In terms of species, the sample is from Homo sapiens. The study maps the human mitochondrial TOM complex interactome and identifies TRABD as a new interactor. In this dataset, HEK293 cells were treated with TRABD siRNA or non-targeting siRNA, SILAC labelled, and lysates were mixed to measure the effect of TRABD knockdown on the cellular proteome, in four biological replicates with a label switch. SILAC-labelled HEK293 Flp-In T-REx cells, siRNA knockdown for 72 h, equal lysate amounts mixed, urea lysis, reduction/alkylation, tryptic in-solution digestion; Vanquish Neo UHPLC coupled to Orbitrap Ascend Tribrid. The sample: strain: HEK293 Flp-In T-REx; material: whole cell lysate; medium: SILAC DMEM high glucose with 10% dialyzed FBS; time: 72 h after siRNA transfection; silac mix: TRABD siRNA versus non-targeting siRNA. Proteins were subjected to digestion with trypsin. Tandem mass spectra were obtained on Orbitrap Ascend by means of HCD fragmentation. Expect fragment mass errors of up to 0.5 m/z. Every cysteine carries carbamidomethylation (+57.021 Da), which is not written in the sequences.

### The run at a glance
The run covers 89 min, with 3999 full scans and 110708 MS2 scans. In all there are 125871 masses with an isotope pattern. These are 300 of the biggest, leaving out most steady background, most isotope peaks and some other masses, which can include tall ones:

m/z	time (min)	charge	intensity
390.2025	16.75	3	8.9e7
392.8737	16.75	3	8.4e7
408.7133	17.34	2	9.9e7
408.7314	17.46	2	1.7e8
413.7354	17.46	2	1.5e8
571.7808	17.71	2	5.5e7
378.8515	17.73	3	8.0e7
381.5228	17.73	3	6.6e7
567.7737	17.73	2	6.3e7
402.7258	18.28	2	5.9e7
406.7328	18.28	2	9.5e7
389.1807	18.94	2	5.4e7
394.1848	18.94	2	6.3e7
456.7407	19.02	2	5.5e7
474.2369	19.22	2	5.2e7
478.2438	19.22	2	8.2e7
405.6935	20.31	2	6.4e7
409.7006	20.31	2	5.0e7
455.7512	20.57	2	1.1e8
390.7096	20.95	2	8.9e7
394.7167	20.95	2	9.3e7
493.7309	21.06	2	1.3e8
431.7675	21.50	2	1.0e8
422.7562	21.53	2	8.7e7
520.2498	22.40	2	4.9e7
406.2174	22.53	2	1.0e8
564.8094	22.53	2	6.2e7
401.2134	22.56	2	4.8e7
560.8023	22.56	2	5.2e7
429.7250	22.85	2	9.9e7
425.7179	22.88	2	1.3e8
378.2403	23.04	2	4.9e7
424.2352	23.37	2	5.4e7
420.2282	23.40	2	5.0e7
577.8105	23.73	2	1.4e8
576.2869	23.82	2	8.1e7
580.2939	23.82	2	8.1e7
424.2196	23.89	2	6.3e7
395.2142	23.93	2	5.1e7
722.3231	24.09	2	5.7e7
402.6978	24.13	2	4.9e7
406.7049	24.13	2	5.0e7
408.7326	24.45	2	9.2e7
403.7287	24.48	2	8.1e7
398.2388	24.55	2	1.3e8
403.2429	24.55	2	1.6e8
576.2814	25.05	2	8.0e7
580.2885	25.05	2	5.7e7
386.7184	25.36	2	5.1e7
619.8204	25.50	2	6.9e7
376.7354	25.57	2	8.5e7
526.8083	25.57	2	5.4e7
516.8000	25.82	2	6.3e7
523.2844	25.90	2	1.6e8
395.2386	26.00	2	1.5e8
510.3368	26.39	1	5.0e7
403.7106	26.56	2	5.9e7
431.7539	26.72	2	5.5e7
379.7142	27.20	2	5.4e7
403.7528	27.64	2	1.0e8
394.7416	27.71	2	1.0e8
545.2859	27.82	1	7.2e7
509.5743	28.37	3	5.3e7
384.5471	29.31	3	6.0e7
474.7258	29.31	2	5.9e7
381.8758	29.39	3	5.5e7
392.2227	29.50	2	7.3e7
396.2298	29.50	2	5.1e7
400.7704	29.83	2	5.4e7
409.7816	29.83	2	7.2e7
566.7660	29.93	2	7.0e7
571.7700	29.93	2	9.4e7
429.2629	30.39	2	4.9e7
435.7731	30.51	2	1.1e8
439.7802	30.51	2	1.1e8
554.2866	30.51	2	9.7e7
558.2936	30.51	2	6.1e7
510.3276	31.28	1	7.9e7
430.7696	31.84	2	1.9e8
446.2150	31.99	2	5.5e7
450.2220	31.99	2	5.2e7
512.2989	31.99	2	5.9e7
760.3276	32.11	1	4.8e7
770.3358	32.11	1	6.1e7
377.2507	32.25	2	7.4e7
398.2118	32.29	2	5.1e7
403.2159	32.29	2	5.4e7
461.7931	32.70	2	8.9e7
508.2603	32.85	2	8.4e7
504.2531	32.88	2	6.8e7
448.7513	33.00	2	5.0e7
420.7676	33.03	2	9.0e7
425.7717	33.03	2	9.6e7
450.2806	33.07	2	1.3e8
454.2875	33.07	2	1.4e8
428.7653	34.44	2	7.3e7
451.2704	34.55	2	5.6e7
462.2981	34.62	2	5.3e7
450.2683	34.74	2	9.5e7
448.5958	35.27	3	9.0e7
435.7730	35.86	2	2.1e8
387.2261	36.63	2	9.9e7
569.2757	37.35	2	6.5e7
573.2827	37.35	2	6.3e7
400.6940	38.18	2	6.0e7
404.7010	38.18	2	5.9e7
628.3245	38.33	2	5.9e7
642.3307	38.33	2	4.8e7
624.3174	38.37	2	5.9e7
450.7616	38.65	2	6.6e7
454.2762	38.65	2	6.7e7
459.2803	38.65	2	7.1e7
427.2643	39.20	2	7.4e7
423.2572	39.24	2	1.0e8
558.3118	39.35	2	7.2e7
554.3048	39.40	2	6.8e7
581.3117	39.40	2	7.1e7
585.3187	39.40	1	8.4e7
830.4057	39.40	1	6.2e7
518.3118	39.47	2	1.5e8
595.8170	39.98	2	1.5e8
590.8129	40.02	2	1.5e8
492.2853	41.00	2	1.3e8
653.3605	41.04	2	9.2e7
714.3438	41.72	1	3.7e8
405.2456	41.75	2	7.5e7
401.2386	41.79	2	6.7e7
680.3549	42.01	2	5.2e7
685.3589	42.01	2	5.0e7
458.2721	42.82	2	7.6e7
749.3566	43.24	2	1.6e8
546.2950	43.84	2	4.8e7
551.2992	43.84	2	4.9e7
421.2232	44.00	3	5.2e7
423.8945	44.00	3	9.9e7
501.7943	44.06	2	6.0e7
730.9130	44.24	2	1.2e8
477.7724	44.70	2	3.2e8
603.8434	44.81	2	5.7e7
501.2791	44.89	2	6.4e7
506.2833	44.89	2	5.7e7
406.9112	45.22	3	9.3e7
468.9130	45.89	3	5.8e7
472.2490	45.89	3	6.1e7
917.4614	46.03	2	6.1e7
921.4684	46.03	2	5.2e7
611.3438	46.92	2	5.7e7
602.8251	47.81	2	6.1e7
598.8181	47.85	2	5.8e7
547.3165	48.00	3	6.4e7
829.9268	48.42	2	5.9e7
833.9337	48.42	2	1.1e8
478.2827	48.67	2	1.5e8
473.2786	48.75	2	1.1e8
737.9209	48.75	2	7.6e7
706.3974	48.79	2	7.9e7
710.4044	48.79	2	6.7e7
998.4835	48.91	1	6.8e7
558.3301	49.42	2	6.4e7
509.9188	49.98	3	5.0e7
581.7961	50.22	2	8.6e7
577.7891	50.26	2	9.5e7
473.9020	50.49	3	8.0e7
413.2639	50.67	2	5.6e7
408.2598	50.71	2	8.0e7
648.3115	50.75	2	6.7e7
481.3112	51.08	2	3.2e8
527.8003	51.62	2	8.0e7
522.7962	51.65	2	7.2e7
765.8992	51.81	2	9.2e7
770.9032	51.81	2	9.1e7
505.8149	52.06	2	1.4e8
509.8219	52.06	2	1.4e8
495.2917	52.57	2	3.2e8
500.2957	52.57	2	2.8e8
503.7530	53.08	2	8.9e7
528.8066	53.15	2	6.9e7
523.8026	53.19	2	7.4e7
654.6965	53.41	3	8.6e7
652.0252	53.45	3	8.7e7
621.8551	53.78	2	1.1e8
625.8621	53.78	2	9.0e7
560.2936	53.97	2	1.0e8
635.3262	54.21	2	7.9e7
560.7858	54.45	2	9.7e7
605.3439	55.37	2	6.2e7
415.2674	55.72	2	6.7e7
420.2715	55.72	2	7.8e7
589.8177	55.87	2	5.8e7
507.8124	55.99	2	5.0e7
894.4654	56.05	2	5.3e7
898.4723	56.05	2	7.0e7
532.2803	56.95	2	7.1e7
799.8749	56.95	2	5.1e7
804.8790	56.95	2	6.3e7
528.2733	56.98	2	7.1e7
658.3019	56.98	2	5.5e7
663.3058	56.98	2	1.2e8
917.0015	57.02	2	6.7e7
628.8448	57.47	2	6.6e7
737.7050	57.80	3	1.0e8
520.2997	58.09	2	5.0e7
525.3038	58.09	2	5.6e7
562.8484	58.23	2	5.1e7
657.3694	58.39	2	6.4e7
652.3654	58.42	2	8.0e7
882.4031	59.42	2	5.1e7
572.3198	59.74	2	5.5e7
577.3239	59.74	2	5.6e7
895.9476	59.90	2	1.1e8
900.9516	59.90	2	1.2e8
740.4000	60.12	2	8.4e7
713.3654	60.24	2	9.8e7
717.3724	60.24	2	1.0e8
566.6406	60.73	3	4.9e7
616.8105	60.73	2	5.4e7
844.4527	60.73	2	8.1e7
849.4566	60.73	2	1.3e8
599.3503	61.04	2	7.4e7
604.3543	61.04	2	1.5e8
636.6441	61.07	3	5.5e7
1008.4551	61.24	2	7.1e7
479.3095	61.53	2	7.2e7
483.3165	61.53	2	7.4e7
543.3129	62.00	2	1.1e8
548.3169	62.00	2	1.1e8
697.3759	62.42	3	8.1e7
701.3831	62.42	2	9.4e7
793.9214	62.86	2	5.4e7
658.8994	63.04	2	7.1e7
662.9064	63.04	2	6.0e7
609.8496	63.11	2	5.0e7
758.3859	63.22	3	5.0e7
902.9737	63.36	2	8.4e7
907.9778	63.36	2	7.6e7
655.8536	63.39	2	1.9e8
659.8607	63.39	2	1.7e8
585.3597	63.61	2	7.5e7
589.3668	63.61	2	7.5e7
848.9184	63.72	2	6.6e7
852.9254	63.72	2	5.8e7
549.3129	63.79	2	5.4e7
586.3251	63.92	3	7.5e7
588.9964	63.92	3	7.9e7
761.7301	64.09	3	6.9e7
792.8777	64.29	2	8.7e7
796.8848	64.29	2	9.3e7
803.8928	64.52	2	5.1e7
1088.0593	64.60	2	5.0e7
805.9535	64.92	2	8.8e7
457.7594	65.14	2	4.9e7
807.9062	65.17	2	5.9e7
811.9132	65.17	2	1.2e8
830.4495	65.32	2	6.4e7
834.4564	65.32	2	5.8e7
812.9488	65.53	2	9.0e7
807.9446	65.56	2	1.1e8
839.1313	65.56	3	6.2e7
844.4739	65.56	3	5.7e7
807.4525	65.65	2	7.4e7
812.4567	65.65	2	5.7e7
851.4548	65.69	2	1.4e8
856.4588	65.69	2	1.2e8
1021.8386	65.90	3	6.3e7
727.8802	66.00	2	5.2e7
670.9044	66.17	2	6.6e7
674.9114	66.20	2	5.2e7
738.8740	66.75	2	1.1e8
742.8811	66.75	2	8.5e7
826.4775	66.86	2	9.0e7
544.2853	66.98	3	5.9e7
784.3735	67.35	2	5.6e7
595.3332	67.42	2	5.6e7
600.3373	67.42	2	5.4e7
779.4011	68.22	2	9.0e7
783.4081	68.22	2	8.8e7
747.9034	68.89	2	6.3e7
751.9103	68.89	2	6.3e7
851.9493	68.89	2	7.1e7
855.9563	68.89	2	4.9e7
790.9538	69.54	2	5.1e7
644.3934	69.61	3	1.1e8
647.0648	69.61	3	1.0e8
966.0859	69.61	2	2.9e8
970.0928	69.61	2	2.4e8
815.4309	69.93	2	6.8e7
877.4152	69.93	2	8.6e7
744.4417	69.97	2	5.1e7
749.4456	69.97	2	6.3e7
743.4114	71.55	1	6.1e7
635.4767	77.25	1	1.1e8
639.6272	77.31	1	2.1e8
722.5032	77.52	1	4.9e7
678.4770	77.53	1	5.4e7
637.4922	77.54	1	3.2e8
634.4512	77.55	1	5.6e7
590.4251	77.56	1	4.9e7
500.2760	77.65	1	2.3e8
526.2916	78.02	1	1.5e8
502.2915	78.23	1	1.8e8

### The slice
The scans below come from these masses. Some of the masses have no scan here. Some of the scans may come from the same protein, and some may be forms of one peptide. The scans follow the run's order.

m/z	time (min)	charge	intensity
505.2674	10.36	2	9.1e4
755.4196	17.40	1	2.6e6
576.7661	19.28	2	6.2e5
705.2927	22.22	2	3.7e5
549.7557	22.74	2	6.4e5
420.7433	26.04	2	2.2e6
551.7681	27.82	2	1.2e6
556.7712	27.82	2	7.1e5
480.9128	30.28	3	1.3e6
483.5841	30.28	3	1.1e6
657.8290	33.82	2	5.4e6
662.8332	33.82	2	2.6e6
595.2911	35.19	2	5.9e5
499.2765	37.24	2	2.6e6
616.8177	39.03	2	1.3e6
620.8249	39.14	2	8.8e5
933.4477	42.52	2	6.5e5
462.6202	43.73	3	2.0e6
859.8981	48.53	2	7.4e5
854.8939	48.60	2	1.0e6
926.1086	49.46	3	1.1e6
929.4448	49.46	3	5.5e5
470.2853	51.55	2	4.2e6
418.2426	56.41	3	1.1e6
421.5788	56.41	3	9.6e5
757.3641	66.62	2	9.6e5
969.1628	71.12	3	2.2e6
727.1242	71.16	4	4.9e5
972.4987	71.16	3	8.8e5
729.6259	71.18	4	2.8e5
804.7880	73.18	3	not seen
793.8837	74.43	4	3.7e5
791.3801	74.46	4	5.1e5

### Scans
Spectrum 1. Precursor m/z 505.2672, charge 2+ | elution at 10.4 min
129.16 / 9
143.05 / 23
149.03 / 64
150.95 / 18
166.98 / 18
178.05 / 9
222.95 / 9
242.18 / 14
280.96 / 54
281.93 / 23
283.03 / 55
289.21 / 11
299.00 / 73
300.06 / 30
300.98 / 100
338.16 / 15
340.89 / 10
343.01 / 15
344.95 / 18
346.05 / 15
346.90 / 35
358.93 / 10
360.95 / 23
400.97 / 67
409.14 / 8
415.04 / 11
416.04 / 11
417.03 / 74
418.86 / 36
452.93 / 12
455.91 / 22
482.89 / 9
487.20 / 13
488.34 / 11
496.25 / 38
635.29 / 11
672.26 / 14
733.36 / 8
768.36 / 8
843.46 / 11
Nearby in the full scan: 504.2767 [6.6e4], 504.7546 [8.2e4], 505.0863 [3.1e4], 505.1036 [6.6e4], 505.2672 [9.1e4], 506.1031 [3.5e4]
Peak identities:
166.98 y1-H2O
242.18 y2
299.00 y3
300.98 y7++
409.14 b3
768.36 b8
843.46 y9
Proposed sequence: R[Label:13C(6)15N(4)]LESSGAGGR[Label:13C(6)15N(4)]
Confidence in the match: 98%

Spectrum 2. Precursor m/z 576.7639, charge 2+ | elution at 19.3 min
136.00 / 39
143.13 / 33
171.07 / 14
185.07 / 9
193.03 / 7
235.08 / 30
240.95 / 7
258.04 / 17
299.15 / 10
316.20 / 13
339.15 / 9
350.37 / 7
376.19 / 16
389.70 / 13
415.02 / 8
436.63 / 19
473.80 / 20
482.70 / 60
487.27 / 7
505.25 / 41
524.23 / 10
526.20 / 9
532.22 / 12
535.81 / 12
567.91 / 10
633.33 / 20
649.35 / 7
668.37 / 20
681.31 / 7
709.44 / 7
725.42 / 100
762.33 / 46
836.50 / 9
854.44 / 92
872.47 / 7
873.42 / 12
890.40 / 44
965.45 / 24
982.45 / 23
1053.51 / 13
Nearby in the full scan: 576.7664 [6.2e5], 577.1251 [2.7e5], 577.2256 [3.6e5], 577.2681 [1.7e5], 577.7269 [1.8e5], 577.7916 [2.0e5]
Peak identities:
136.00 immonium Y
185.07 y1
235.08 a2
299.15 y2-NH3
316.20 y2
532.22 y4
567.91 precursor-H2O++
633.33 y5
762.33 y6
872.47 y7-H2O
873.42 y7-NH3
890.40 y7
1053.51 y8
Proposed sequence: VYQETSEMR[Label:13C(6)15N(4)]
Confidence in the match: 99%

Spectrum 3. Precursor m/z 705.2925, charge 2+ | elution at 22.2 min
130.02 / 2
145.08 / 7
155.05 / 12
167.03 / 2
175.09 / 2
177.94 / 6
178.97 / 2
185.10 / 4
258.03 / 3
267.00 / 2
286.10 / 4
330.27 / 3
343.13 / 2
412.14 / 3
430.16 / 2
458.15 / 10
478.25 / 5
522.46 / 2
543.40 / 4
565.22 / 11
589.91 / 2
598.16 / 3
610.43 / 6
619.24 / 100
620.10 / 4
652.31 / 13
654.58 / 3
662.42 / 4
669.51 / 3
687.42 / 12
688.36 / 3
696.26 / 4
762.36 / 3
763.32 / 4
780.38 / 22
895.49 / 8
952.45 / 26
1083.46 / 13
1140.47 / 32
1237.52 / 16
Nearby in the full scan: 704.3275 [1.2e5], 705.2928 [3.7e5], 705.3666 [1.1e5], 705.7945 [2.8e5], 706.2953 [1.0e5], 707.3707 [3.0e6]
Peak identities:
145.08 a2
155.05 b2-H2O
185.10 y1
330.27 y2-H2O
430.16 a5
458.15 b5
565.22 y4
619.24 y11++
652.31 y5
696.26 precursor-H2O++
762.36 y6-H2O
763.32 y6-NH3
780.38 y6
895.49 y7
952.45 y8
1083.46 y9
1140.47 y10
1237.52 y11
Proposed sequence: TAPGMGDQSGCYR[Label:13C(6)15N(4)]
Confidence in the match: 99%

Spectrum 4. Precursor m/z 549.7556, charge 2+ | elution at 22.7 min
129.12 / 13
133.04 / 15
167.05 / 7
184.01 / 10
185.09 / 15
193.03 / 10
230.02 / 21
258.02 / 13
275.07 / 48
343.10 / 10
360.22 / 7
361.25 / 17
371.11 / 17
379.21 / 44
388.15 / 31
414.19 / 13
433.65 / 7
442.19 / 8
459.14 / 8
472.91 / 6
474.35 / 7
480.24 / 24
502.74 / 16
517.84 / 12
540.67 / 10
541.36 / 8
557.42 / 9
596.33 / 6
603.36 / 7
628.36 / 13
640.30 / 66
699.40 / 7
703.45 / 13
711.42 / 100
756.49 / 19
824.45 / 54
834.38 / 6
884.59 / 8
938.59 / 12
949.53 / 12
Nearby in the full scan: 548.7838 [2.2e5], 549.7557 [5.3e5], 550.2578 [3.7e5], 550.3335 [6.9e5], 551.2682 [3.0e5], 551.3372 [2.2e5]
Peak identities:
133.04 a1
167.05 y1-H2O
185.09 y1
258.02 b2-NH3
275.07 b2
360.22 a3
361.25 y3-H2O
371.11 b3-NH3
379.21 y3
388.15 b3
442.19 b4-NH3
459.14 b4
480.24 y4
540.67 precursor-H2O++
640.30 y5
711.42 y6
824.45 y7
938.59 y8
Proposed sequence: CNLACTPPR[Label:13C(6)15N(4)]
Confidence in the match: 99%

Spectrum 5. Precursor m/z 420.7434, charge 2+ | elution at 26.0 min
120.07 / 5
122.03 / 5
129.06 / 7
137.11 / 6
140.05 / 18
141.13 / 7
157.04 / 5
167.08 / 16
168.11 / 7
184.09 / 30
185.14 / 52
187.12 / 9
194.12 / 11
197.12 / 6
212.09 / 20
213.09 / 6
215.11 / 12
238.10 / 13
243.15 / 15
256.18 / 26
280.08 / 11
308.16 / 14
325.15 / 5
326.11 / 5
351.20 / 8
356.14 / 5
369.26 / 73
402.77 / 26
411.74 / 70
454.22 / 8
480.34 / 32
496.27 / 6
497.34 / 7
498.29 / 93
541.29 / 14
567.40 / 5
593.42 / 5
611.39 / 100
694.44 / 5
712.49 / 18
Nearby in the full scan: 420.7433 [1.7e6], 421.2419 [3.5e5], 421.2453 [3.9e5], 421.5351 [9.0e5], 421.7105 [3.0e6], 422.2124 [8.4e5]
Peak identities:
167.08 y1-H2O
185.14 y1
212.09 b2-H2O
238.10 y2-H2O
256.18 y2
325.15 b3-H2O
351.20 y3-H2O
369.26 y3
411.74 precursor-H2O++
454.22 b4-H2O
498.29 y4
567.40 b5-H2O
593.42 y5-H2O
611.39 y5
694.44 y6-H2O
712.49 y6
Proposed sequence: QTLEIAR[Label:13C(6)15N(4)]
Confidence in the match: 80%
Close rivals: QTLELAR[Label:13C(6)15N(4)], 20%
These differ only by I and L, which have the same mass.

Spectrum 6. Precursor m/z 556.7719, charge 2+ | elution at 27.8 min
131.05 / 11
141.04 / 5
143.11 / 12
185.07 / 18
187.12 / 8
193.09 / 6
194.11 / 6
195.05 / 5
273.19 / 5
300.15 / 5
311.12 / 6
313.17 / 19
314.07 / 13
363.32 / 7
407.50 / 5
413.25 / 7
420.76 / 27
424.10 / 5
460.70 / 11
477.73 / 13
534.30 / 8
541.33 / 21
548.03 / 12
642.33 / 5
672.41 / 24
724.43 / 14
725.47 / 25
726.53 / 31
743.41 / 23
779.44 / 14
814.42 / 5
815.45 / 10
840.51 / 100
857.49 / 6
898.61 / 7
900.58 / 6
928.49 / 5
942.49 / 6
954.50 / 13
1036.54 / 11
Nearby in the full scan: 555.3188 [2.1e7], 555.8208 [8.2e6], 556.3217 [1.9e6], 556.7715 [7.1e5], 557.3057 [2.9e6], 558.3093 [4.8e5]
Peak identities:
131.05 a2
141.04 b2-H2O
185.07 y1
273.19 b3
300.15 y2
363.32 y6-H2O++
413.25 y3
420.76 y7++
424.10 b5-NH3
477.73 y8++
541.33 y4
548.03 precursor-H2O++
672.41 y5
725.47 y6-H2O
743.41 y6
840.51 y7
928.49 b9
954.50 y8
Proposed sequence: SANPAMQLDR[Label:13C(6)15N(4)]
Confidence in the match: 99%

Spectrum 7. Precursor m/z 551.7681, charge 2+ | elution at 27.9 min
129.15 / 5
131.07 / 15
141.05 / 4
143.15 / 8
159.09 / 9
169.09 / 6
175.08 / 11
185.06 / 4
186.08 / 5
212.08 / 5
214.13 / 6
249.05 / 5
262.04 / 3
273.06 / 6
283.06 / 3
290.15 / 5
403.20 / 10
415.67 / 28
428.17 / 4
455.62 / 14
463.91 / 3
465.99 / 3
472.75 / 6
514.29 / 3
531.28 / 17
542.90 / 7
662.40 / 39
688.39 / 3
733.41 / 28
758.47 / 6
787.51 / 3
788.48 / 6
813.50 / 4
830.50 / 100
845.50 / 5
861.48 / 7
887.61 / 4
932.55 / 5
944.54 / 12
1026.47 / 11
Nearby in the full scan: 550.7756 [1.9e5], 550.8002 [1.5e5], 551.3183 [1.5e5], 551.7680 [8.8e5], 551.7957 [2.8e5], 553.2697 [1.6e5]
Relative to scan 6, the neutral mass is about 10.01 Da lighter. Shifted by that mass: that scan's y1 to 175.08, y2 to 290.15, y3 to 403.20, y4 to 531.28, y5 to 662.40.
Peak identities:
131.07 a2
141.05 b2-H2O
159.09 b2
175.08 y1
290.15 y2
403.20 y3
415.67 y7++
472.75 y8++
514.29 y4-NH3
531.28 y4
542.90 precursor-H2O++
662.40 y5
733.41 y6
830.50 y7
944.54 y8
Proposed sequence: SANPAMQLDR
Confidence in the match: 99%

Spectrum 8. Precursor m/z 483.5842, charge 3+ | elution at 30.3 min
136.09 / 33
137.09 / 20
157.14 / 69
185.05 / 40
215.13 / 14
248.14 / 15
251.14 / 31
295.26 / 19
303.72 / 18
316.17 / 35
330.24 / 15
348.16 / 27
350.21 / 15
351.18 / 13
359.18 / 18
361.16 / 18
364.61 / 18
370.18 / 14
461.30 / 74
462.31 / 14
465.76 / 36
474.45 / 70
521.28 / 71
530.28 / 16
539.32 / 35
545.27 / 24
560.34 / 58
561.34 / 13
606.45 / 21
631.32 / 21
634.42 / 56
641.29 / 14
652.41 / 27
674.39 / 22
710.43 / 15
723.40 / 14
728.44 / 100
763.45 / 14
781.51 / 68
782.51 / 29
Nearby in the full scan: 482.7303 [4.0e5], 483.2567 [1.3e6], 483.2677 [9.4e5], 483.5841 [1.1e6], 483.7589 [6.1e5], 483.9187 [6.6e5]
Peak identities:
251.14 b2
316.17 y5++
350.21 b3
361.16 b7++
364.61 y6++
370.18 y3
521.28 b5
530.28 y4
631.32 y5
634.42 b6
728.44 y6
Proposed sequence: LHVGNISPTCTNK[Label:13C(6)15N(2)]
Confidence in the match: 99%

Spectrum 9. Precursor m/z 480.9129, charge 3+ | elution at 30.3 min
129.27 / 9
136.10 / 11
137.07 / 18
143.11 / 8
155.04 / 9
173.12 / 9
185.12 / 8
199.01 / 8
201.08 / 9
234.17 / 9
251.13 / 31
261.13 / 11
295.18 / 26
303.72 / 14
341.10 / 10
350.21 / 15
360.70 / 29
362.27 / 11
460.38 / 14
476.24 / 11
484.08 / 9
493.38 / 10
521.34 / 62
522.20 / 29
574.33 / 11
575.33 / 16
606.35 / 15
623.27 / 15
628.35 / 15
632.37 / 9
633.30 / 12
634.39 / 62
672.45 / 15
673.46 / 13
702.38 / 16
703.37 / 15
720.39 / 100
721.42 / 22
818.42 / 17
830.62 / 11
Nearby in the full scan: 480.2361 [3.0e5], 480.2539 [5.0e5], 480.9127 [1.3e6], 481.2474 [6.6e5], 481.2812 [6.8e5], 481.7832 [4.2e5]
Against scan 8, the neutral mass is about 8.01 Da lighter. Recurring here: scan 8's b2, b3, b5 and b6. Shifted by that mass, divided by the ion's charge: that scan's y3 to 362.27, y4 to 522.20, y5 to 623.27, y6 to 720.39, y6++ to 360.70.
Peak identities:
251.13 b2
261.13 y2
350.21 b3
360.70 y6++
362.27 y3
460.38 b9++
521.34 b5
522.20 y4
623.27 y5
634.39 b6
720.39 y6
818.42 b8
Proposed sequence: LHVGNISPTCTNK
Confidence in the match: 99%

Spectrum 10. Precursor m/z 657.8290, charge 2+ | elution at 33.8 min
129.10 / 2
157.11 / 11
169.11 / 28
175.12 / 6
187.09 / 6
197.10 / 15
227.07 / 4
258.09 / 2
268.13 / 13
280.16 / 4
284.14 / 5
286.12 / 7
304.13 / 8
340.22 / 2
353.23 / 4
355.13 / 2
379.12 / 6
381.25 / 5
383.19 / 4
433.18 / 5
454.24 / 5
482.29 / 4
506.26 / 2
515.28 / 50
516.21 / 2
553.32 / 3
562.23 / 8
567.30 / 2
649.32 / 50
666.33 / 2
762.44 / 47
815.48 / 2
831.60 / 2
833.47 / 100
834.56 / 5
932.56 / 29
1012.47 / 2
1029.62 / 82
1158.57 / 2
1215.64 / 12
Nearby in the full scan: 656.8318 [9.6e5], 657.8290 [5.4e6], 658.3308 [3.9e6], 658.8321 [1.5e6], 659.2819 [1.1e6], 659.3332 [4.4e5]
Peak identities:
129.10 a2
157.11 b2
175.12 y1
258.09 a3
268.13 b3-H2O
286.12 b3
304.13 y2
383.19 b4
433.18 y3
454.24 a5
482.29 b5
515.28 y9++
553.32 b6
562.23 y4
666.33 b7
762.44 y6
815.48 y7-H2O
833.47 y7
834.56 y7 isotope
932.56 y8
1029.62 y9
1158.57 y10
1215.64 y11
Proposed sequence: VGEPVALSEEER
Confidence in the match: 99%

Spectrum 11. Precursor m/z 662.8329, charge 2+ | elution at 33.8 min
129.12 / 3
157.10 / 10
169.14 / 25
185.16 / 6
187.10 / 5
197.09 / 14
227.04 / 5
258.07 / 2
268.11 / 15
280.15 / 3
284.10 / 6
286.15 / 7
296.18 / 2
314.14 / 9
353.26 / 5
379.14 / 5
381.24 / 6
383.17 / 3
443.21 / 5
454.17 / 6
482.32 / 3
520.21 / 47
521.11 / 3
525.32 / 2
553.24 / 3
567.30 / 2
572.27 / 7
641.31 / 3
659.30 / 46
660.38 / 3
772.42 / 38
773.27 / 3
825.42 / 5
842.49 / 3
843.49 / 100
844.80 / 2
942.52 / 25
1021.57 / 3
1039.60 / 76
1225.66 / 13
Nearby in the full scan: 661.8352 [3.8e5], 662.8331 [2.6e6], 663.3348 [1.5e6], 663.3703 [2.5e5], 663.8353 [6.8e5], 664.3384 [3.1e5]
Relative to scan 10, the neutral mass is about 10.01 Da heavier. Shared peaks include scan 10's b2, b3, b4, b5 and b6. Shifted by that mass: that scan's y1 to 185.16, y2 to 314.14, y3 to 443.21, y4 to 572.27, y6 to 772.42.
Peak identities:
129.12 a2
157.10 b2
185.16 y1
258.07 a3
268.11 b3-H2O
286.15 b3
296.18 y2-H2O
314.14 y2
383.17 b4
443.21 y3
482.32 b5
520.21 y9++
525.32 a6
553.24 b6
572.27 y4
641.31 y5-H2O
659.30 y5
660.38 y5 isotope
772.42 y6
773.27 y6 isotope
825.42 y7-H2O
843.49 y7
942.52 y8
1021.57 y9-H2O
1039.60 y9
1225.66 y11
Proposed sequence: VGEPVALSEEER[Label:13C(6)15N(4)]
Confidence in the match: 99%

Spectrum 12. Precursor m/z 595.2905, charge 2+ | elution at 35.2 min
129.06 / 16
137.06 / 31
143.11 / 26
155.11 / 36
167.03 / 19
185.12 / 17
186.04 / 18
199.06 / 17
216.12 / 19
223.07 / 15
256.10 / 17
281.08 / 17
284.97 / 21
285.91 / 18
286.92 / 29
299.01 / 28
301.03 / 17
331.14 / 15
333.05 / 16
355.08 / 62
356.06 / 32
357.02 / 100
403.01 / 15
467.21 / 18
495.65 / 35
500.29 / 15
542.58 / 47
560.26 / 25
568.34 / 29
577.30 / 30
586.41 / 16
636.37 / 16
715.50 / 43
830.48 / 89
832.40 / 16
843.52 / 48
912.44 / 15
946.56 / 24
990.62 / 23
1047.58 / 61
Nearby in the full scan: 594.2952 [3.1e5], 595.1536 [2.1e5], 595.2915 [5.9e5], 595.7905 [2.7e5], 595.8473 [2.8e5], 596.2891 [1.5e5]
Peak identities:
137.06 y1-H2O
143.11 b2
155.11 y1
284.97 y5++
467.21 y4
495.65 y8++
560.26 y10++
568.34 y5
586.41 precursor-H2O++
715.50 y6
830.48 y7
990.62 y8
1047.58 y9
Proposed sequence: AAGCDFTNVVK[Label:13C(6)15N(2)]
Confidence in the match: 99%

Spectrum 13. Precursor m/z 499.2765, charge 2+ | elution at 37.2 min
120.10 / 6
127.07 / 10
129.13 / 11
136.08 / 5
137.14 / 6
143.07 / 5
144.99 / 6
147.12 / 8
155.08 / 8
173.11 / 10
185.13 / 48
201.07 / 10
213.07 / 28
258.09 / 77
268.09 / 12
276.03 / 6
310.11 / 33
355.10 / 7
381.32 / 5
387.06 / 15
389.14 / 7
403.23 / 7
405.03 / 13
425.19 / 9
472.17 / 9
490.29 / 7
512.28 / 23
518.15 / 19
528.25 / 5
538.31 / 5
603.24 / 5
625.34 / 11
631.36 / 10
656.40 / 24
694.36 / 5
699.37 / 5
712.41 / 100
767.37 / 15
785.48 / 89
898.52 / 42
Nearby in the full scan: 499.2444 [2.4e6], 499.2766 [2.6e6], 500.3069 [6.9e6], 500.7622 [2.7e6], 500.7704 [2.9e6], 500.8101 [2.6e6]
Peak identities:
137.14 y1-H2O
155.08 y1
185.13 a2
213.07 b2
268.09 y2
381.32 y3
490.29 precursor-H2O++
656.40 y5
712.41 b6-H2O
767.37 y6-H2O
785.48 y6
898.52 y7
Proposed sequence: VLECDIIK[Label:13C(6)15N(2)]
Confidence in the match: 99%

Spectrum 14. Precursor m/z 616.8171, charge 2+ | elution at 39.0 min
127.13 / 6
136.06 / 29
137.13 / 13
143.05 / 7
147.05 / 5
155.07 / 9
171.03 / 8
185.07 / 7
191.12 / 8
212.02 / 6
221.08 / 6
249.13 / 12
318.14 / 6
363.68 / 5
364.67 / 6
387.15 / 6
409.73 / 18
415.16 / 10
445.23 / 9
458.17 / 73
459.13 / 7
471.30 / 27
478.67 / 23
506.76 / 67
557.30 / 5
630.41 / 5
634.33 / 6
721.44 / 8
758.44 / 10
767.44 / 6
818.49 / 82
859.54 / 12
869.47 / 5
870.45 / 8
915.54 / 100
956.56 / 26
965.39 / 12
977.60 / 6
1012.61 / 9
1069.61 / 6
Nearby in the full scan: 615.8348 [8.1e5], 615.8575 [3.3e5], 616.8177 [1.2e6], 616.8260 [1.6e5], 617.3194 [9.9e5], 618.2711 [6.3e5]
Peak identities:
147.05 y1
221.08 b2
318.14 b3
387.15 a4
409.73 y7++
415.16 b4
458.17 y8++
471.30 y4
506.76 y9++
634.33 y5
721.44 y6
818.49 y7
859.54 b8
915.54 y8
956.56 b9-NH3
1012.61 y9
Proposed sequence: YGPPPSYPNLK
Confidence in the match: 99%

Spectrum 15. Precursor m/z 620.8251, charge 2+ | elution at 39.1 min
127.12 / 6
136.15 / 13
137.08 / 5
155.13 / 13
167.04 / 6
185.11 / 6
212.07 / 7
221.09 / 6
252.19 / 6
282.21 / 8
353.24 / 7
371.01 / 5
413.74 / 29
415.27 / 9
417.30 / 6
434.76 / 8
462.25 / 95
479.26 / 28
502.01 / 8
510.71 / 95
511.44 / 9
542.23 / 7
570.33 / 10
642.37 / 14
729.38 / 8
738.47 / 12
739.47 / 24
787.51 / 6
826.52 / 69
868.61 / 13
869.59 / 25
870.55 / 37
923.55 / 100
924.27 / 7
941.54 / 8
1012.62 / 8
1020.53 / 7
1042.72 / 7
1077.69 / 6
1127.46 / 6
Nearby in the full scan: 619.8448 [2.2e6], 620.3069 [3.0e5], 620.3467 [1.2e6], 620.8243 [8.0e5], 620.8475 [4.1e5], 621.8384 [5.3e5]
Against scan 14, the neutral mass is about 8.02 Da heavier. The peaks in common include that scan's b2 and b4. Shifted by that mass: scan 14's y1 to 155.13, y4 to 479.26, y5 to 642.37, y6 to 729.38, y7 to 826.52.
Peak identities:
155.13 y1
221.09 b2
413.74 y7++
415.27 b4
462.25 y8++ or y4-NH3
479.26 y4
510.71 y9++
642.37 y5
729.38 y6
826.52 y7
923.55 y8
1020.53 y9
1077.69 y10
Proposed sequence: YGPPPSYPNLK[Label:13C(6)15N(2)]
Confidence in the match: 99%

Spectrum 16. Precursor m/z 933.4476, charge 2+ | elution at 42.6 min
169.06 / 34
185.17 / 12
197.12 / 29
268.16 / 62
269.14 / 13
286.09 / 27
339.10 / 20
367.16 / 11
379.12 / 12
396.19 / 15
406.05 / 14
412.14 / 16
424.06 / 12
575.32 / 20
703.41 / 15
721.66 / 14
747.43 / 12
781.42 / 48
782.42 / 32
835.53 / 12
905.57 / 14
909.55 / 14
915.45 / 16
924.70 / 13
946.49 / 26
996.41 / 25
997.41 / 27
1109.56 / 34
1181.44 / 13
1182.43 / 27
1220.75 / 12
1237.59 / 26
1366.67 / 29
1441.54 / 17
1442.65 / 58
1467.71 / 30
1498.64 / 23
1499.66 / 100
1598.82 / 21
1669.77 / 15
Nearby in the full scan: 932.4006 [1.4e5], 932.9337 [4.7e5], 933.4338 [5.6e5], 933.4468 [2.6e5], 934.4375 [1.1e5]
Peak identities:
185.17 y1
268.16 b3-H2O
286.09 b3
412.14 y4
575.32 y5
703.41 y6
924.70 precursor-H2O++
946.49 y8
1109.56 y9
1237.59 y10
1366.67 y11
1467.71 y12
Proposed sequence: VADLTEQYNEQYGAVR[Label:13C(6)15N(4)]
Confidence in the match: 99%

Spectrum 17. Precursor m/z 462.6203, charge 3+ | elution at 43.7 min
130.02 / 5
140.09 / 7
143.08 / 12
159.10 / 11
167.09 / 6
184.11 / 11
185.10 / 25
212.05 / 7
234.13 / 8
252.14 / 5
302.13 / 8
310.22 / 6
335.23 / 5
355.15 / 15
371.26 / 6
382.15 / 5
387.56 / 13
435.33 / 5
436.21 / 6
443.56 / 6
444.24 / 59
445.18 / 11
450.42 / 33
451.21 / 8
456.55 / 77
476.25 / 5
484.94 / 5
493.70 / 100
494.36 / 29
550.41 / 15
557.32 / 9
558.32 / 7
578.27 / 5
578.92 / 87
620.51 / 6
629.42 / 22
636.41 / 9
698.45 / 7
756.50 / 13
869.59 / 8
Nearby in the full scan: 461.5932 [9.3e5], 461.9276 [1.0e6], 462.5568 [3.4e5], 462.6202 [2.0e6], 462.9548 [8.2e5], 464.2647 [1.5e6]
Peak identities:
167.09 y1-H2O
185.10 y1
212.05 b2-H2O
355.15 b7-H2O++ or b7-NH3++
382.15 b4-H2O
387.56 y6++
444.24 y7++
456.55 precursor-H2O+++
476.25 y4-H2O
493.70 y8++
494.36 y4
550.41 y9++
578.92 y10++
620.51 y11-H2O++
629.42 y11++
Proposed sequence: QTGIVLNR[Label:13C(6)15N(4)]PVLR[Label:13C(6)15N(4)]
Confidence in the match: 99%

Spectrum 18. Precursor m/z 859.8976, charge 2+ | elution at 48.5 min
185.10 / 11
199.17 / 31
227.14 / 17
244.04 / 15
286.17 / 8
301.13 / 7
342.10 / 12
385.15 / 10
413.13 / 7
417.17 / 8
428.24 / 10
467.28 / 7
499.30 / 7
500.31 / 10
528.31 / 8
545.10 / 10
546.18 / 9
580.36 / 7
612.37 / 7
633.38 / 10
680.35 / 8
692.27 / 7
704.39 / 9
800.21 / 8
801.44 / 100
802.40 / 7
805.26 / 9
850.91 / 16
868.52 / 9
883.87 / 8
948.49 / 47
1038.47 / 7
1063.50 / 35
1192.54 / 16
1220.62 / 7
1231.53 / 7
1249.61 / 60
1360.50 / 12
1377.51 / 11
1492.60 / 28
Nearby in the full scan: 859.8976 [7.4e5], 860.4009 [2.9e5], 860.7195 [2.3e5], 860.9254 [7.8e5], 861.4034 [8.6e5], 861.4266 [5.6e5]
Peak identities:
185.10 y1
199.17 a2
227.14 b2
286.17 y2
342.10 b3
417.17 y3
499.30 a5
528.31 y4-H2O
633.38 y5
680.35 y12-H2O++
704.39 y6
801.44 y7
802.40 y7 isotope
850.91 precursor-H2O++
948.49 y8
1063.50 y9
1192.54 y10
1231.53 y11-H2O
1249.61 y11
1360.50 y12-NH3
1377.51 y12
1492.60 y13
Proposed sequence: ILDQGEDFPASEMTR[Label:13C(6)15N(4)]
Confidence in the match: 99%

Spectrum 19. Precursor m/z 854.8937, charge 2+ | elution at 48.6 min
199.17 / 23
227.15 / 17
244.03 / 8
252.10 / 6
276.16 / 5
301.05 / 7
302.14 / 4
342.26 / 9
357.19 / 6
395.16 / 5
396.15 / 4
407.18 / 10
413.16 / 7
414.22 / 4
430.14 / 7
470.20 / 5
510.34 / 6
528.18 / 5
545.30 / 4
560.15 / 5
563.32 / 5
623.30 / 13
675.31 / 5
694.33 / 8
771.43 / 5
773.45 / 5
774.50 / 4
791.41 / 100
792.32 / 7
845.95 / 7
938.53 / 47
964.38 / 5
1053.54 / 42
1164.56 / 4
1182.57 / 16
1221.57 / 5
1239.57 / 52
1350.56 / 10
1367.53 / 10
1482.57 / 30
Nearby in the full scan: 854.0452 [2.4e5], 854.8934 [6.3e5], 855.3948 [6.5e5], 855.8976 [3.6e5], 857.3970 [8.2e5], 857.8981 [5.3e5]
Against scan 18, the neutral mass is about 10.01 Da lighter. Shared peaks include that scan's b2 and b3. Shifted by that mass: that scan's y2 to 276.16, y3 to 407.18, y5 to 623.30, y6 to 694.33, y7 to 791.41.
Peak identities:
199.17 a2
227.15 b2
276.16 y2
342.26 b3
407.18 y3
470.20 b4
510.34 b5-NH3
623.30 y5
675.31 y12-H2O++
694.33 y6
771.43 b7
773.45 y7-H2O
791.41 y7
792.32 y7 isotope
845.95 precursor-H2O++
938.53 y8
1053.54 y9
1164.56 y10-H2O
1182.57 y10
1221.57 y11-H2O
1239.57 y11
1350.56 y12-NH3
1367.53 y12
1482.57 y13
Proposed sequence: ILDQGEDFPASEMTR
Confidence in the match: 99%

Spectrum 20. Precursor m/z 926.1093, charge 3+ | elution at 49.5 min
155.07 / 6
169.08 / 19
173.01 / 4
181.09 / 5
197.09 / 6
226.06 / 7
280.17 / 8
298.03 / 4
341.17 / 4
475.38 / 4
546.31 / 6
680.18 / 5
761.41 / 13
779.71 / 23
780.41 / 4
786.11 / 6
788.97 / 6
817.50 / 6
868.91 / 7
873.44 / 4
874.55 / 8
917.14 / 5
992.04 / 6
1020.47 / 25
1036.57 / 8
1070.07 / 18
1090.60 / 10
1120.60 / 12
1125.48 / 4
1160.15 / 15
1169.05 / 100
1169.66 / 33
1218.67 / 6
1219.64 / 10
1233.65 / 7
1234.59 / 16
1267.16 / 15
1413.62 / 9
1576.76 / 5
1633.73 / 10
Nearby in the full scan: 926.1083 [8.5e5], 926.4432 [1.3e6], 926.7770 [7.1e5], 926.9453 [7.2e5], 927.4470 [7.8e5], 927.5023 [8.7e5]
Peak identities:
155.07 b2-H2O
173.01 b2
226.06 b3-H2O
341.17 b4
475.38 y5
546.31 y6
761.41 y8
779.71 b16++ or y23+++
788.97 y15++
817.50 y16++
868.91 y26+++
874.55 y9
992.04 y19++
1020.47 y20++
1070.07 y21++
1090.60 y11
1120.60 y22++
1125.48 b12-H2O
1160.15 y23-H2O++
1169.05 y23++
1218.67 y24++
1219.64 y12
1267.16 y25++
1413.62 y14
1576.76 y15
1633.73 y16
Proposed sequence: ATAPVPTVGEGYGYGHESELSQASAAAR
Confidence in the match: 99%

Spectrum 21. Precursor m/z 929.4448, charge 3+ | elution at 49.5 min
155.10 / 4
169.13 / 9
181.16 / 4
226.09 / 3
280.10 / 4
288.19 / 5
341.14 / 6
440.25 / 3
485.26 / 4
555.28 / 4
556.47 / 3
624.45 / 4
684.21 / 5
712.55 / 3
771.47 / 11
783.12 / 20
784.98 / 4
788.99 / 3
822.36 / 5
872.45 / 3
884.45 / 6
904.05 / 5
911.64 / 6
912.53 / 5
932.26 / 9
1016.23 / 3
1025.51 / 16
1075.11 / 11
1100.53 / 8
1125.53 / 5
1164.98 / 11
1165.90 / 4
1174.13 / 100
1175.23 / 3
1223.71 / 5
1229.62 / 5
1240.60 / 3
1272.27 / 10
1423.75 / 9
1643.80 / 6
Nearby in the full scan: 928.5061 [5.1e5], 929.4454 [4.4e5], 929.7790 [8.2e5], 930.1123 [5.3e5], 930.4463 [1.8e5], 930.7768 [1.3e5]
Compared with scan 20, the neutral mass is about 10.01 Da heavier. Shared peaks include scan 20's b4. Moved by the same mass: scan 20's y5 to 485.26, y8 to 771.47, y9 to 884.45, y11 to 1100.53, y12 to 1229.62.
Peak identities:
155.10 b2-H2O
226.09 b3-H2O
341.14 b4
440.25 b5
485.26 y5
712.55 y14++
771.47 y8
783.12 y23+++
784.98 y15-H2O++
822.36 y16++
884.45 y9
904.05 y17++
932.26 y18++
1025.51 y20++
1075.11 y21++
1100.53 y11
1164.98 y23-H2O++
1174.13 y23++
1223.71 y24++
1229.62 y12
1272.27 y25++
1423.75 y14
1643.80 y16
Proposed sequence: ATAPVPTVGEGYGYGHESELSQASAAAR[Label:13C(6)15N(4)]
Confidence in the match: 99%

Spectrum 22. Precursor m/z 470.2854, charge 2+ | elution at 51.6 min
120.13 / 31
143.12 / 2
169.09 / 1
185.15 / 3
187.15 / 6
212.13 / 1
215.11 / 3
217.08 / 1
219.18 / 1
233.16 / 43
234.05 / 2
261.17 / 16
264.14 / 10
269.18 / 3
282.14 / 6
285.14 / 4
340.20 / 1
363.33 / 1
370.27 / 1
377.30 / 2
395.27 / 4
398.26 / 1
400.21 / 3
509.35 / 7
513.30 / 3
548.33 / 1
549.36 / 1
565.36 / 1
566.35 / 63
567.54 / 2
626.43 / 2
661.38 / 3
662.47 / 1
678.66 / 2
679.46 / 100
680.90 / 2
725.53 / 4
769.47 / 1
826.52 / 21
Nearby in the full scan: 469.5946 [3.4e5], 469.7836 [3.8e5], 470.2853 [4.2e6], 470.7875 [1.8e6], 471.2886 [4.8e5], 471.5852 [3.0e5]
Peak identities:
120.13 immonium F
185.15 y1
233.16 a2
261.17 b2
264.14 y2-H2O
282.14 y2
395.27 y3
509.35 y4
566.35 y5
567.54 y5 isotope
661.38 y6-H2O
679.46 y6
826.52 y7
Proposed sequence: LFIGNLPR[Label:13C(6)15N(4)]
Confidence in the match: 99%

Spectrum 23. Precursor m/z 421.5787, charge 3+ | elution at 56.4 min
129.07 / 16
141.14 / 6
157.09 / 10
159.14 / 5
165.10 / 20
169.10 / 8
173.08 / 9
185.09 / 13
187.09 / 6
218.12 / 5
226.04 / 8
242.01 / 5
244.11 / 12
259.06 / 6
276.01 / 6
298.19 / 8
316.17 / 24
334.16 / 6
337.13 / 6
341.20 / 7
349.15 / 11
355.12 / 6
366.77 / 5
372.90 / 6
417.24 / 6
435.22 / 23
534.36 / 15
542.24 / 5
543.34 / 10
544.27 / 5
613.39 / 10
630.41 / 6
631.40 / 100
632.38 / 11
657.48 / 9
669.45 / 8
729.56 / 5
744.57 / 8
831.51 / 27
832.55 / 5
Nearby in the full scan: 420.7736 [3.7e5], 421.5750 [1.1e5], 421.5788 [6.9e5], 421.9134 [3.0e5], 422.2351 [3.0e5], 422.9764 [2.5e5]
Peak identities:
185.09 y1
218.12 y3++
259.06 b2-NH3
276.01 b2
298.19 y2
316.17 y5++ or b3-NH3
417.24 y3-H2O
435.22 y3
534.36 y4
631.40 y5
744.57 y6
831.51 y7
832.55 y7 isotope
Proposed sequence: FQGVSLPVHLR[Label:13C(6)15N(4)]
Confidence in the match: 99%

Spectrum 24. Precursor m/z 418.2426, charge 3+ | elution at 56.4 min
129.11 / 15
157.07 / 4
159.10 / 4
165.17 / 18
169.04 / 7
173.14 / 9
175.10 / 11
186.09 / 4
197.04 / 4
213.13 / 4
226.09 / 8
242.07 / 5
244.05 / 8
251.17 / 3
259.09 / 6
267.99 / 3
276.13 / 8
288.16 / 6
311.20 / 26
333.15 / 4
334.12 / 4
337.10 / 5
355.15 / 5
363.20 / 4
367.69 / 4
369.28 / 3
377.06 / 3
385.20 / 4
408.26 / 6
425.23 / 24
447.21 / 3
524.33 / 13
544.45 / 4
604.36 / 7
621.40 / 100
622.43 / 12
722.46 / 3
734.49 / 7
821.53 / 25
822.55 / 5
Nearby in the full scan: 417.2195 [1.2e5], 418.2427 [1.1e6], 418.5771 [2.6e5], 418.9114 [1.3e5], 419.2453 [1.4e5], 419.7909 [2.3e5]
Compared with scan 23, this peptide measures about 10.01 Da lighter. Shared peaks include that scan's b2. Shifted by that mass, divided by the ion's charge: that scan's y1 to 175.10, y2 to 288.16, y3 to 425.23, y3++ to 213.13, y4 to 524.33.
Peak identities:
157.07 y1-H2O
175.10 y1
213.13 y3++
251.17 b5-H2O++
259.09 b2-NH3
276.13 b2
288.16 y2
311.20 y5++
333.15 b3
367.69 y6++
408.26 y3-NH3
425.23 y3
524.33 y4
621.40 y5
622.43 y5 isotope
734.49 y6
821.53 y7
822.55 y7 isotope
Proposed sequence: FQGVSLPVHLR
Confidence in the match: 99%

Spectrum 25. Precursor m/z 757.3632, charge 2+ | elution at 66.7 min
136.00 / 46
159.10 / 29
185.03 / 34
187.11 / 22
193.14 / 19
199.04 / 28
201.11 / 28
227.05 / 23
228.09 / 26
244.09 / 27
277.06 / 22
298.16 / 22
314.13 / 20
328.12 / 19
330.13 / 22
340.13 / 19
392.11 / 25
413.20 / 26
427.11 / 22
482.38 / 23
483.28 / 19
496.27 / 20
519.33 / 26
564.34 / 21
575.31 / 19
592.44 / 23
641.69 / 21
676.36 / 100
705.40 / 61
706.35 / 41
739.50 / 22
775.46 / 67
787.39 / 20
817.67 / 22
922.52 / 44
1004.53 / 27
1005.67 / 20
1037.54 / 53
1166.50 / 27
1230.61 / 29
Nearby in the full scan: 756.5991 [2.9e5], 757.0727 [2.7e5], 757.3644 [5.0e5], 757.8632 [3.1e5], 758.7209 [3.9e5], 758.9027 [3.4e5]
Peak identities:
185.03 y1
201.11 b2
330.13 b3-H2O
427.11 y4-NH3
519.33 y9++
564.34 a5
575.31 y5
592.44 b5
676.36 y6
739.50 b6
775.46 y7
922.52 y8
1037.54 y9
1166.50 y10
Proposed sequence: LSFEDFVTMTASR[Label:13C(6)15N(4)]
Confidence in the match: 99%

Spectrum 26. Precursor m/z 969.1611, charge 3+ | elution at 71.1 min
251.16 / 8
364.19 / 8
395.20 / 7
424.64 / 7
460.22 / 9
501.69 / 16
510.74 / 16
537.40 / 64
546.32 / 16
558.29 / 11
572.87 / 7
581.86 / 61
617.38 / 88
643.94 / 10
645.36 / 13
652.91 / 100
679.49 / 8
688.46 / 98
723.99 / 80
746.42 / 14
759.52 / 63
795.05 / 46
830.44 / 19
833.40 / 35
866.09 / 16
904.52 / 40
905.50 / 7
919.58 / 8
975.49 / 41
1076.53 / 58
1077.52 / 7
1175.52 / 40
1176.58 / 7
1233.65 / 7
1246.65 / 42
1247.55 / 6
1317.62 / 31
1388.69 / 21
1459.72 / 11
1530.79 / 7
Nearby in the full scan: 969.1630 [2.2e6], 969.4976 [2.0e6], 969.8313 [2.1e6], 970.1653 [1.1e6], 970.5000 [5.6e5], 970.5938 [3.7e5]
Peak identities:
251.16 b2
364.19 b3
395.20 y3
424.64 b9++
460.22 b10++
510.74 b11++
546.32 b12++
558.29 y4
572.87 b13-H2O++
581.86 b13++
617.38 b14++
643.94 b15-H2O++
645.36 y5
652.91 b15++
679.49 b16-H2O++
688.46 b16++
723.99 b17++
746.42 y6
759.52 b18++
795.05 b19++
830.44 b20++ or b9-H2O
833.40 y7
866.09 b21++
904.52 y8
905.50 y8 isotope
919.58 b10
975.49 y9
1076.53 y10
1077.52 y10 isotope
1175.52 y11
1176.58 y11 isotope
1233.65 b14
1246.65 y12
1247.55 y12 isotope
1317.62 y13
1388.69 y14
1459.72 y15
1530.79 y16
Proposed sequence: HLLPTSGAAATAAAAAAAAAAVTAASTSYYGR
Confidence in the match: 99%

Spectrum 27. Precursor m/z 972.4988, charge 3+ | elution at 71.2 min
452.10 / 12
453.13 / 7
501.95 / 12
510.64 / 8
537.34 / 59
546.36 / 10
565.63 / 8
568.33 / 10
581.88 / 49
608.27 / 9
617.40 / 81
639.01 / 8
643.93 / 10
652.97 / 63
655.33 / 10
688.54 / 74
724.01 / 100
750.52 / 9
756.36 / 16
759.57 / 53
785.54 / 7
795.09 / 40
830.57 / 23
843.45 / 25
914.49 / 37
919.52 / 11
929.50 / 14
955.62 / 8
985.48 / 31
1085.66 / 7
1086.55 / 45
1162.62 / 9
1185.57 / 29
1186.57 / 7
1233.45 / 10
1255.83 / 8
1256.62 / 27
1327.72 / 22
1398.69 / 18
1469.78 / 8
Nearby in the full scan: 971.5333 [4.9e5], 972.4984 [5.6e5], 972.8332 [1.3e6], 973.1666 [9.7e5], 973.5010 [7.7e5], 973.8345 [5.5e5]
Against scan 26, the neutral mass is about 10.01 Da heavier. Shared peaks include scan 26's b12++, b13++, b14++, b15++, b16++, b17++, b18++ and b19++. Shifted by that mass: scan 26's y4 to 568.33, y5 to 655.33, y6 to 756.36, y7 to 843.45, y8 to 914.49.
Peak identities:
501.95 b11-H2O++
510.64 b11++
546.36 b12++
568.33 y4
581.88 b13++
617.40 b14++
652.97 b15++
655.33 y5
688.54 b16++
724.01 b17++
750.52 b18-H2O++
756.36 y6
759.57 b18++
795.09 b19++
830.57 b20++
843.45 y7
914.49 y8
919.52 b10
985.48 y9
1086.55 y10
1162.62 b13
1185.57 y11
1186.57 y11 isotope
1256.62 y12
1327.72 y13
1398.69 y14
1469.78 y15
Proposed sequence: HLLPTSGAAATAAAAAAAAAAVTAASTSYYGR[Label:13C(6)15N(4)]
Confidence in the match: 99%

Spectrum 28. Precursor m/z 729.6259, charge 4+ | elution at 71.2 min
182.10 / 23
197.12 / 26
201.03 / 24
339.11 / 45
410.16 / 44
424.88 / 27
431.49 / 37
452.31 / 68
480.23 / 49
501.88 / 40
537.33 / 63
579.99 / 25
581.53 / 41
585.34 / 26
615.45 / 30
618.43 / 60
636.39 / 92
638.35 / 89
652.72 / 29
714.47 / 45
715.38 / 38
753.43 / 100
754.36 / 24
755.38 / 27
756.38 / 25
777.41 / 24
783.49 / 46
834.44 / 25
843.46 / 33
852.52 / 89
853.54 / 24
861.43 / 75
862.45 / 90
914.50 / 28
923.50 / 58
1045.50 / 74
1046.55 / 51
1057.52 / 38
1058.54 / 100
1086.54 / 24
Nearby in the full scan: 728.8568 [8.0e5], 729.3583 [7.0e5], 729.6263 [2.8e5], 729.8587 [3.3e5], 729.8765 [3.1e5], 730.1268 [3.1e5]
Same neutral mass as scan 27, at another charge and at about the same time. Shared peaks include that scan's b15++, y7, y8 and y10.
Peak identities:
424.88 b9++
652.72 b15++
777.41 b8
843.46 y7
914.50 y8
1086.54 y10
Proposed sequence: HLLPTSGAAATAAAAAAAAAAVTAASTSYYGR[Label:13C(6)15N(4)]
Confidence in the match: 90%

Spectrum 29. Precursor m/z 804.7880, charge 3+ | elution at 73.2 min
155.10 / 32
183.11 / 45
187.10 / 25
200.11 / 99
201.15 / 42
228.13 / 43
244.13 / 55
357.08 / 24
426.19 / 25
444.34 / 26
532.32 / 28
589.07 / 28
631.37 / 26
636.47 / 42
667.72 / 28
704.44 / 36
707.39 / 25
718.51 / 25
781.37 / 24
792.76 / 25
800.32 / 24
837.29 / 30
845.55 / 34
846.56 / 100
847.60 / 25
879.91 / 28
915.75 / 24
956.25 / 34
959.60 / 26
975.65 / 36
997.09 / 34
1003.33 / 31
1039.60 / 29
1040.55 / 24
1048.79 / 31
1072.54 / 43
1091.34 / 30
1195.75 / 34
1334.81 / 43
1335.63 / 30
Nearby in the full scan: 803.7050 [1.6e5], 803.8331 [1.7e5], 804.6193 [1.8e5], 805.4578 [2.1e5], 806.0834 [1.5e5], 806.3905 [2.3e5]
Peak identities:
426.19 y4
636.47 y6
704.44 y19+++
846.56 y8
847.60 y8 isotope
915.75 y17-H2O++
975.65 y9
1039.60 b8
1040.55 b8 isotope
1195.75 b10
Proposed sequence: WDR[Label:13C(6)15N(4)]PLFTLVGLEEPLPLAGIR[Label:13C(6)15N(4)]
Confidence in the match: 90%

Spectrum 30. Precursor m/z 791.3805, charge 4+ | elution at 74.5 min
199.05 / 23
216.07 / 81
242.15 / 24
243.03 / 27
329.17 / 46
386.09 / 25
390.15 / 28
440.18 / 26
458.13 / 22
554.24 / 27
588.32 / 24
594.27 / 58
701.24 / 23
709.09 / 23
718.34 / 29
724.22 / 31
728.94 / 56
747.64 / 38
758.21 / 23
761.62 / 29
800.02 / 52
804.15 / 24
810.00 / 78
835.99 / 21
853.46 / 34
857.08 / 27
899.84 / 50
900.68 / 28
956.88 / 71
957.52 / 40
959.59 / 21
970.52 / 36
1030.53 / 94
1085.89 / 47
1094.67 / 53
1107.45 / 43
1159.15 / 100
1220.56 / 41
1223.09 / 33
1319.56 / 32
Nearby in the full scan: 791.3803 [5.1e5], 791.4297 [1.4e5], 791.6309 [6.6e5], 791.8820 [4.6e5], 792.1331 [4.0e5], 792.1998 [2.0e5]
Peak identities:
199.05 b2-NH3
216.07 b2
329.17 b3
440.18 b4-H2O
458.13 b4
554.24 y10++
588.32 b5-NH3
594.27 y6
701.24 b6-NH3
718.34 b6
728.94 y13++
800.02 y15++
853.46 y23+++
899.84 y17++
956.88 y18++
970.52 y9
1030.53 y19++
1094.67 y20++
1107.45 y10
1159.15 y21++
1220.56 y11
1223.09 y22++
1319.56 y12
Proposed sequence: TNLEFLQEQFNSIAAHVLHCTDSGFGAR
Confidence in the match: 99%

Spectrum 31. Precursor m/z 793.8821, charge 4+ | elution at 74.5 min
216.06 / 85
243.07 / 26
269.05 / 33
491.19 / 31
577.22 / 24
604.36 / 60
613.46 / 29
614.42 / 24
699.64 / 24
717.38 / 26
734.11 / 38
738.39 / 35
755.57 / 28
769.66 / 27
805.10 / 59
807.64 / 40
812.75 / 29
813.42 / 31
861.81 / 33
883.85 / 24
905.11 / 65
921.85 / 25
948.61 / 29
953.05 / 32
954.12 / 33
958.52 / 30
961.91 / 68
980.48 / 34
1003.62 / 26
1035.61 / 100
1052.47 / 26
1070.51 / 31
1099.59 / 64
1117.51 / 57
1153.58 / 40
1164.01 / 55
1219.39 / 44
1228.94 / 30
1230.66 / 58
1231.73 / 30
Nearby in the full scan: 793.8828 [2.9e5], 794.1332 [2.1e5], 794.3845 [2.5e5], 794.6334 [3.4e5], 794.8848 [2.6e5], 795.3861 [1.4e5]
Relative to scan 30, this peptide measures about 10.01 Da heavier. The peaks in common include that scan's b2. Shifted by that mass, divided by the ion's charge: that scan's y6 to 604.36, y9 to 980.48, y10 to 1117.51, y11 to 1230.66, y15++ to 805.10.
Peak identities:
216.06 b2
604.36 y6
769.66 y14++
805.10 y15++
861.81 y16++
905.11 y17++
958.52 b8-NH3
961.91 y18++
980.48 y9
1035.61 y19++
1099.59 y20++
1117.51 y10
1164.01 y21++
1230.66 y11
1231.73 y11 isotope
Proposed sequence: TNLEFLQEQFNSIAAHVLHCTDSGFGAR[Label:13C(6)15N(4)]
Confidence in the match: 99%

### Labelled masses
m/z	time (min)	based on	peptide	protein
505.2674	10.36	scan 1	R[Label:13C(6)15N(4)]LESSGAGGR[Label:13C(6)15N(4)]	MLF2
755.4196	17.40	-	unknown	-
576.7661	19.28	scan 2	VYQETSEMR[Label:13C(6)15N(4)]	MLF2
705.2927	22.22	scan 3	TAPGMGDQSGCYR[Label:13C(6)15N(4)]	RBM4 (or a close relative)
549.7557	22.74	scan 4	CNLACTPPR[Label:13C(6)15N(4)]	BAG6
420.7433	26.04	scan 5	QTLEIAR[Label:13C(6)15N(4)] (I or L uncertain)	UBQLN2 (or a close relative)
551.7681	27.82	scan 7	SANPAMQLDR	PEF1
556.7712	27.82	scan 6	SANPAMQLDR[Label:13C(6)15N(4)]	PEF1
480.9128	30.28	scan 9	LHVGNISPTCTNK	RBM4
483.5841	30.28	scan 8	LHVGNISPTCTNK[Label:13C(6)15N(2)]	RBM4
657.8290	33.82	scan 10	VGEPVALSEEER	SF3B2
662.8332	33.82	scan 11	VGEPVALSEEER[Label:13C(6)15N(4)]	SF3B2
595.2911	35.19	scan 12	AAGCDFTNVVK[Label:13C(6)15N(2)]	RIDA
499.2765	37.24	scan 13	VLECDIIK[Label:13C(6)15N(2)]	RBM4 (or a close relative)
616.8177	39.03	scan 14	YGPPPSYPNLK	SF3B2
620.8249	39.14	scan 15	YGPPPSYPNLK[Label:13C(6)15N(2)]	SF3B2
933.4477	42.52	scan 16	VADLTEQYNEQYGAVR[Label:13C(6)15N(4)]	RBM4
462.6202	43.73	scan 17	QTGIVLNR[Label:13C(6)15N(4)]PVLR[Label:13C(6)15N(4)]	SF3B2
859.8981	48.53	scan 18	ILDQGEDFPASEMTR[Label:13C(6)15N(4)]	ERP29
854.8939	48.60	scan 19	ILDQGEDFPASEMTR	ERP29
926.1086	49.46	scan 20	ATAPVPTVGEGYGYGHESELSQASAAAR	RBM4
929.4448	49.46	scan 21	ATAPVPTVGEGYGYGHESELSQASAAAR[Label:13C(6)15N(4)]	RBM4
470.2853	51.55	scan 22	LFIGNLPR[Label:13C(6)15N(4)]	RBM4 (or a close relative)
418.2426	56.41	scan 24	FQGVSLPVHLR	MRPL39
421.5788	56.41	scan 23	FQGVSLPVHLR[Label:13C(6)15N(4)]	MRPL39
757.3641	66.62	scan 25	LSFEDFVTMTASR[Label:13C(6)15N(4)]	PEF1
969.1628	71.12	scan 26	HLLPTSGAAATAAAAAAAAAAVTAASTSYYGR	RBM4
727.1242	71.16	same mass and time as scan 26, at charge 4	HLLPTSGAAATAAAAAAAAAAVTAASTSYYGR	RBM4
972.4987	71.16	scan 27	HLLPTSGAAATAAAAAAAAAAVTAASTSYYGR[Label:13C(6)15N(4)]	RBM4
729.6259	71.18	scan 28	HLLPTSGAAATAAAAAAAAAAVTAASTSYYGR[Label:13C(6)15N(4)]	RBM4
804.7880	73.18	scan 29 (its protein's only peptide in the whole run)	WDR[Label:13C(6)15N(4)]PLFTLVGLEEPLPLAGIR[Label:13C(6)15N(4)]	KTI12 (rests on one peptide)
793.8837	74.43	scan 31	TNLEFLQEQFNSIAAHVLHCTDSGFGAR[Label:13C(6)15N(4)]	BAG6
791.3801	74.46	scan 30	TNLEFLQEQFNSIAAHVLHCTDSGFGAR	BAG6

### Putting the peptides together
- Scans 1 and 2: 2 peptides of Myeloid leukemia factor 2 (MLF2, Q15773). These scans cover residues 120-128 and 213-222 of its 248 residues.
- Scans 3, 8, 9, 13, 16, 20, 21, 22, 26, 27 and 28: 7 peptides of RNA-binding protein 4 (RBM4, Q9BWF3). These scans cover residues 4-11, 28-35, 80-92, 152-164, 183-198, 275-306 and 314-341 of its 364 residues. 3 of the peptides could also come from a close relative.
- Scans 4, 30 and 31: 2 peptides of Large proline-rich protein BAG6 (BAG6, P46379). These scans cover residues 345-353 and 837-864 of its 1132 residues.
- Scans 6, 7 and 25: 2 peptides of Peflin (PEF1, Q9UBV8). These scans cover residues 233-242 and 270-282 of its 284 residues.
- Scans 10, 11, 14, 15 and 17: 3 peptides of Splicing factor 3B subunit 2 (SF3B2, Q13435). These scans cover residues 60-71, 135-146 and 639-649 of its 895 residues.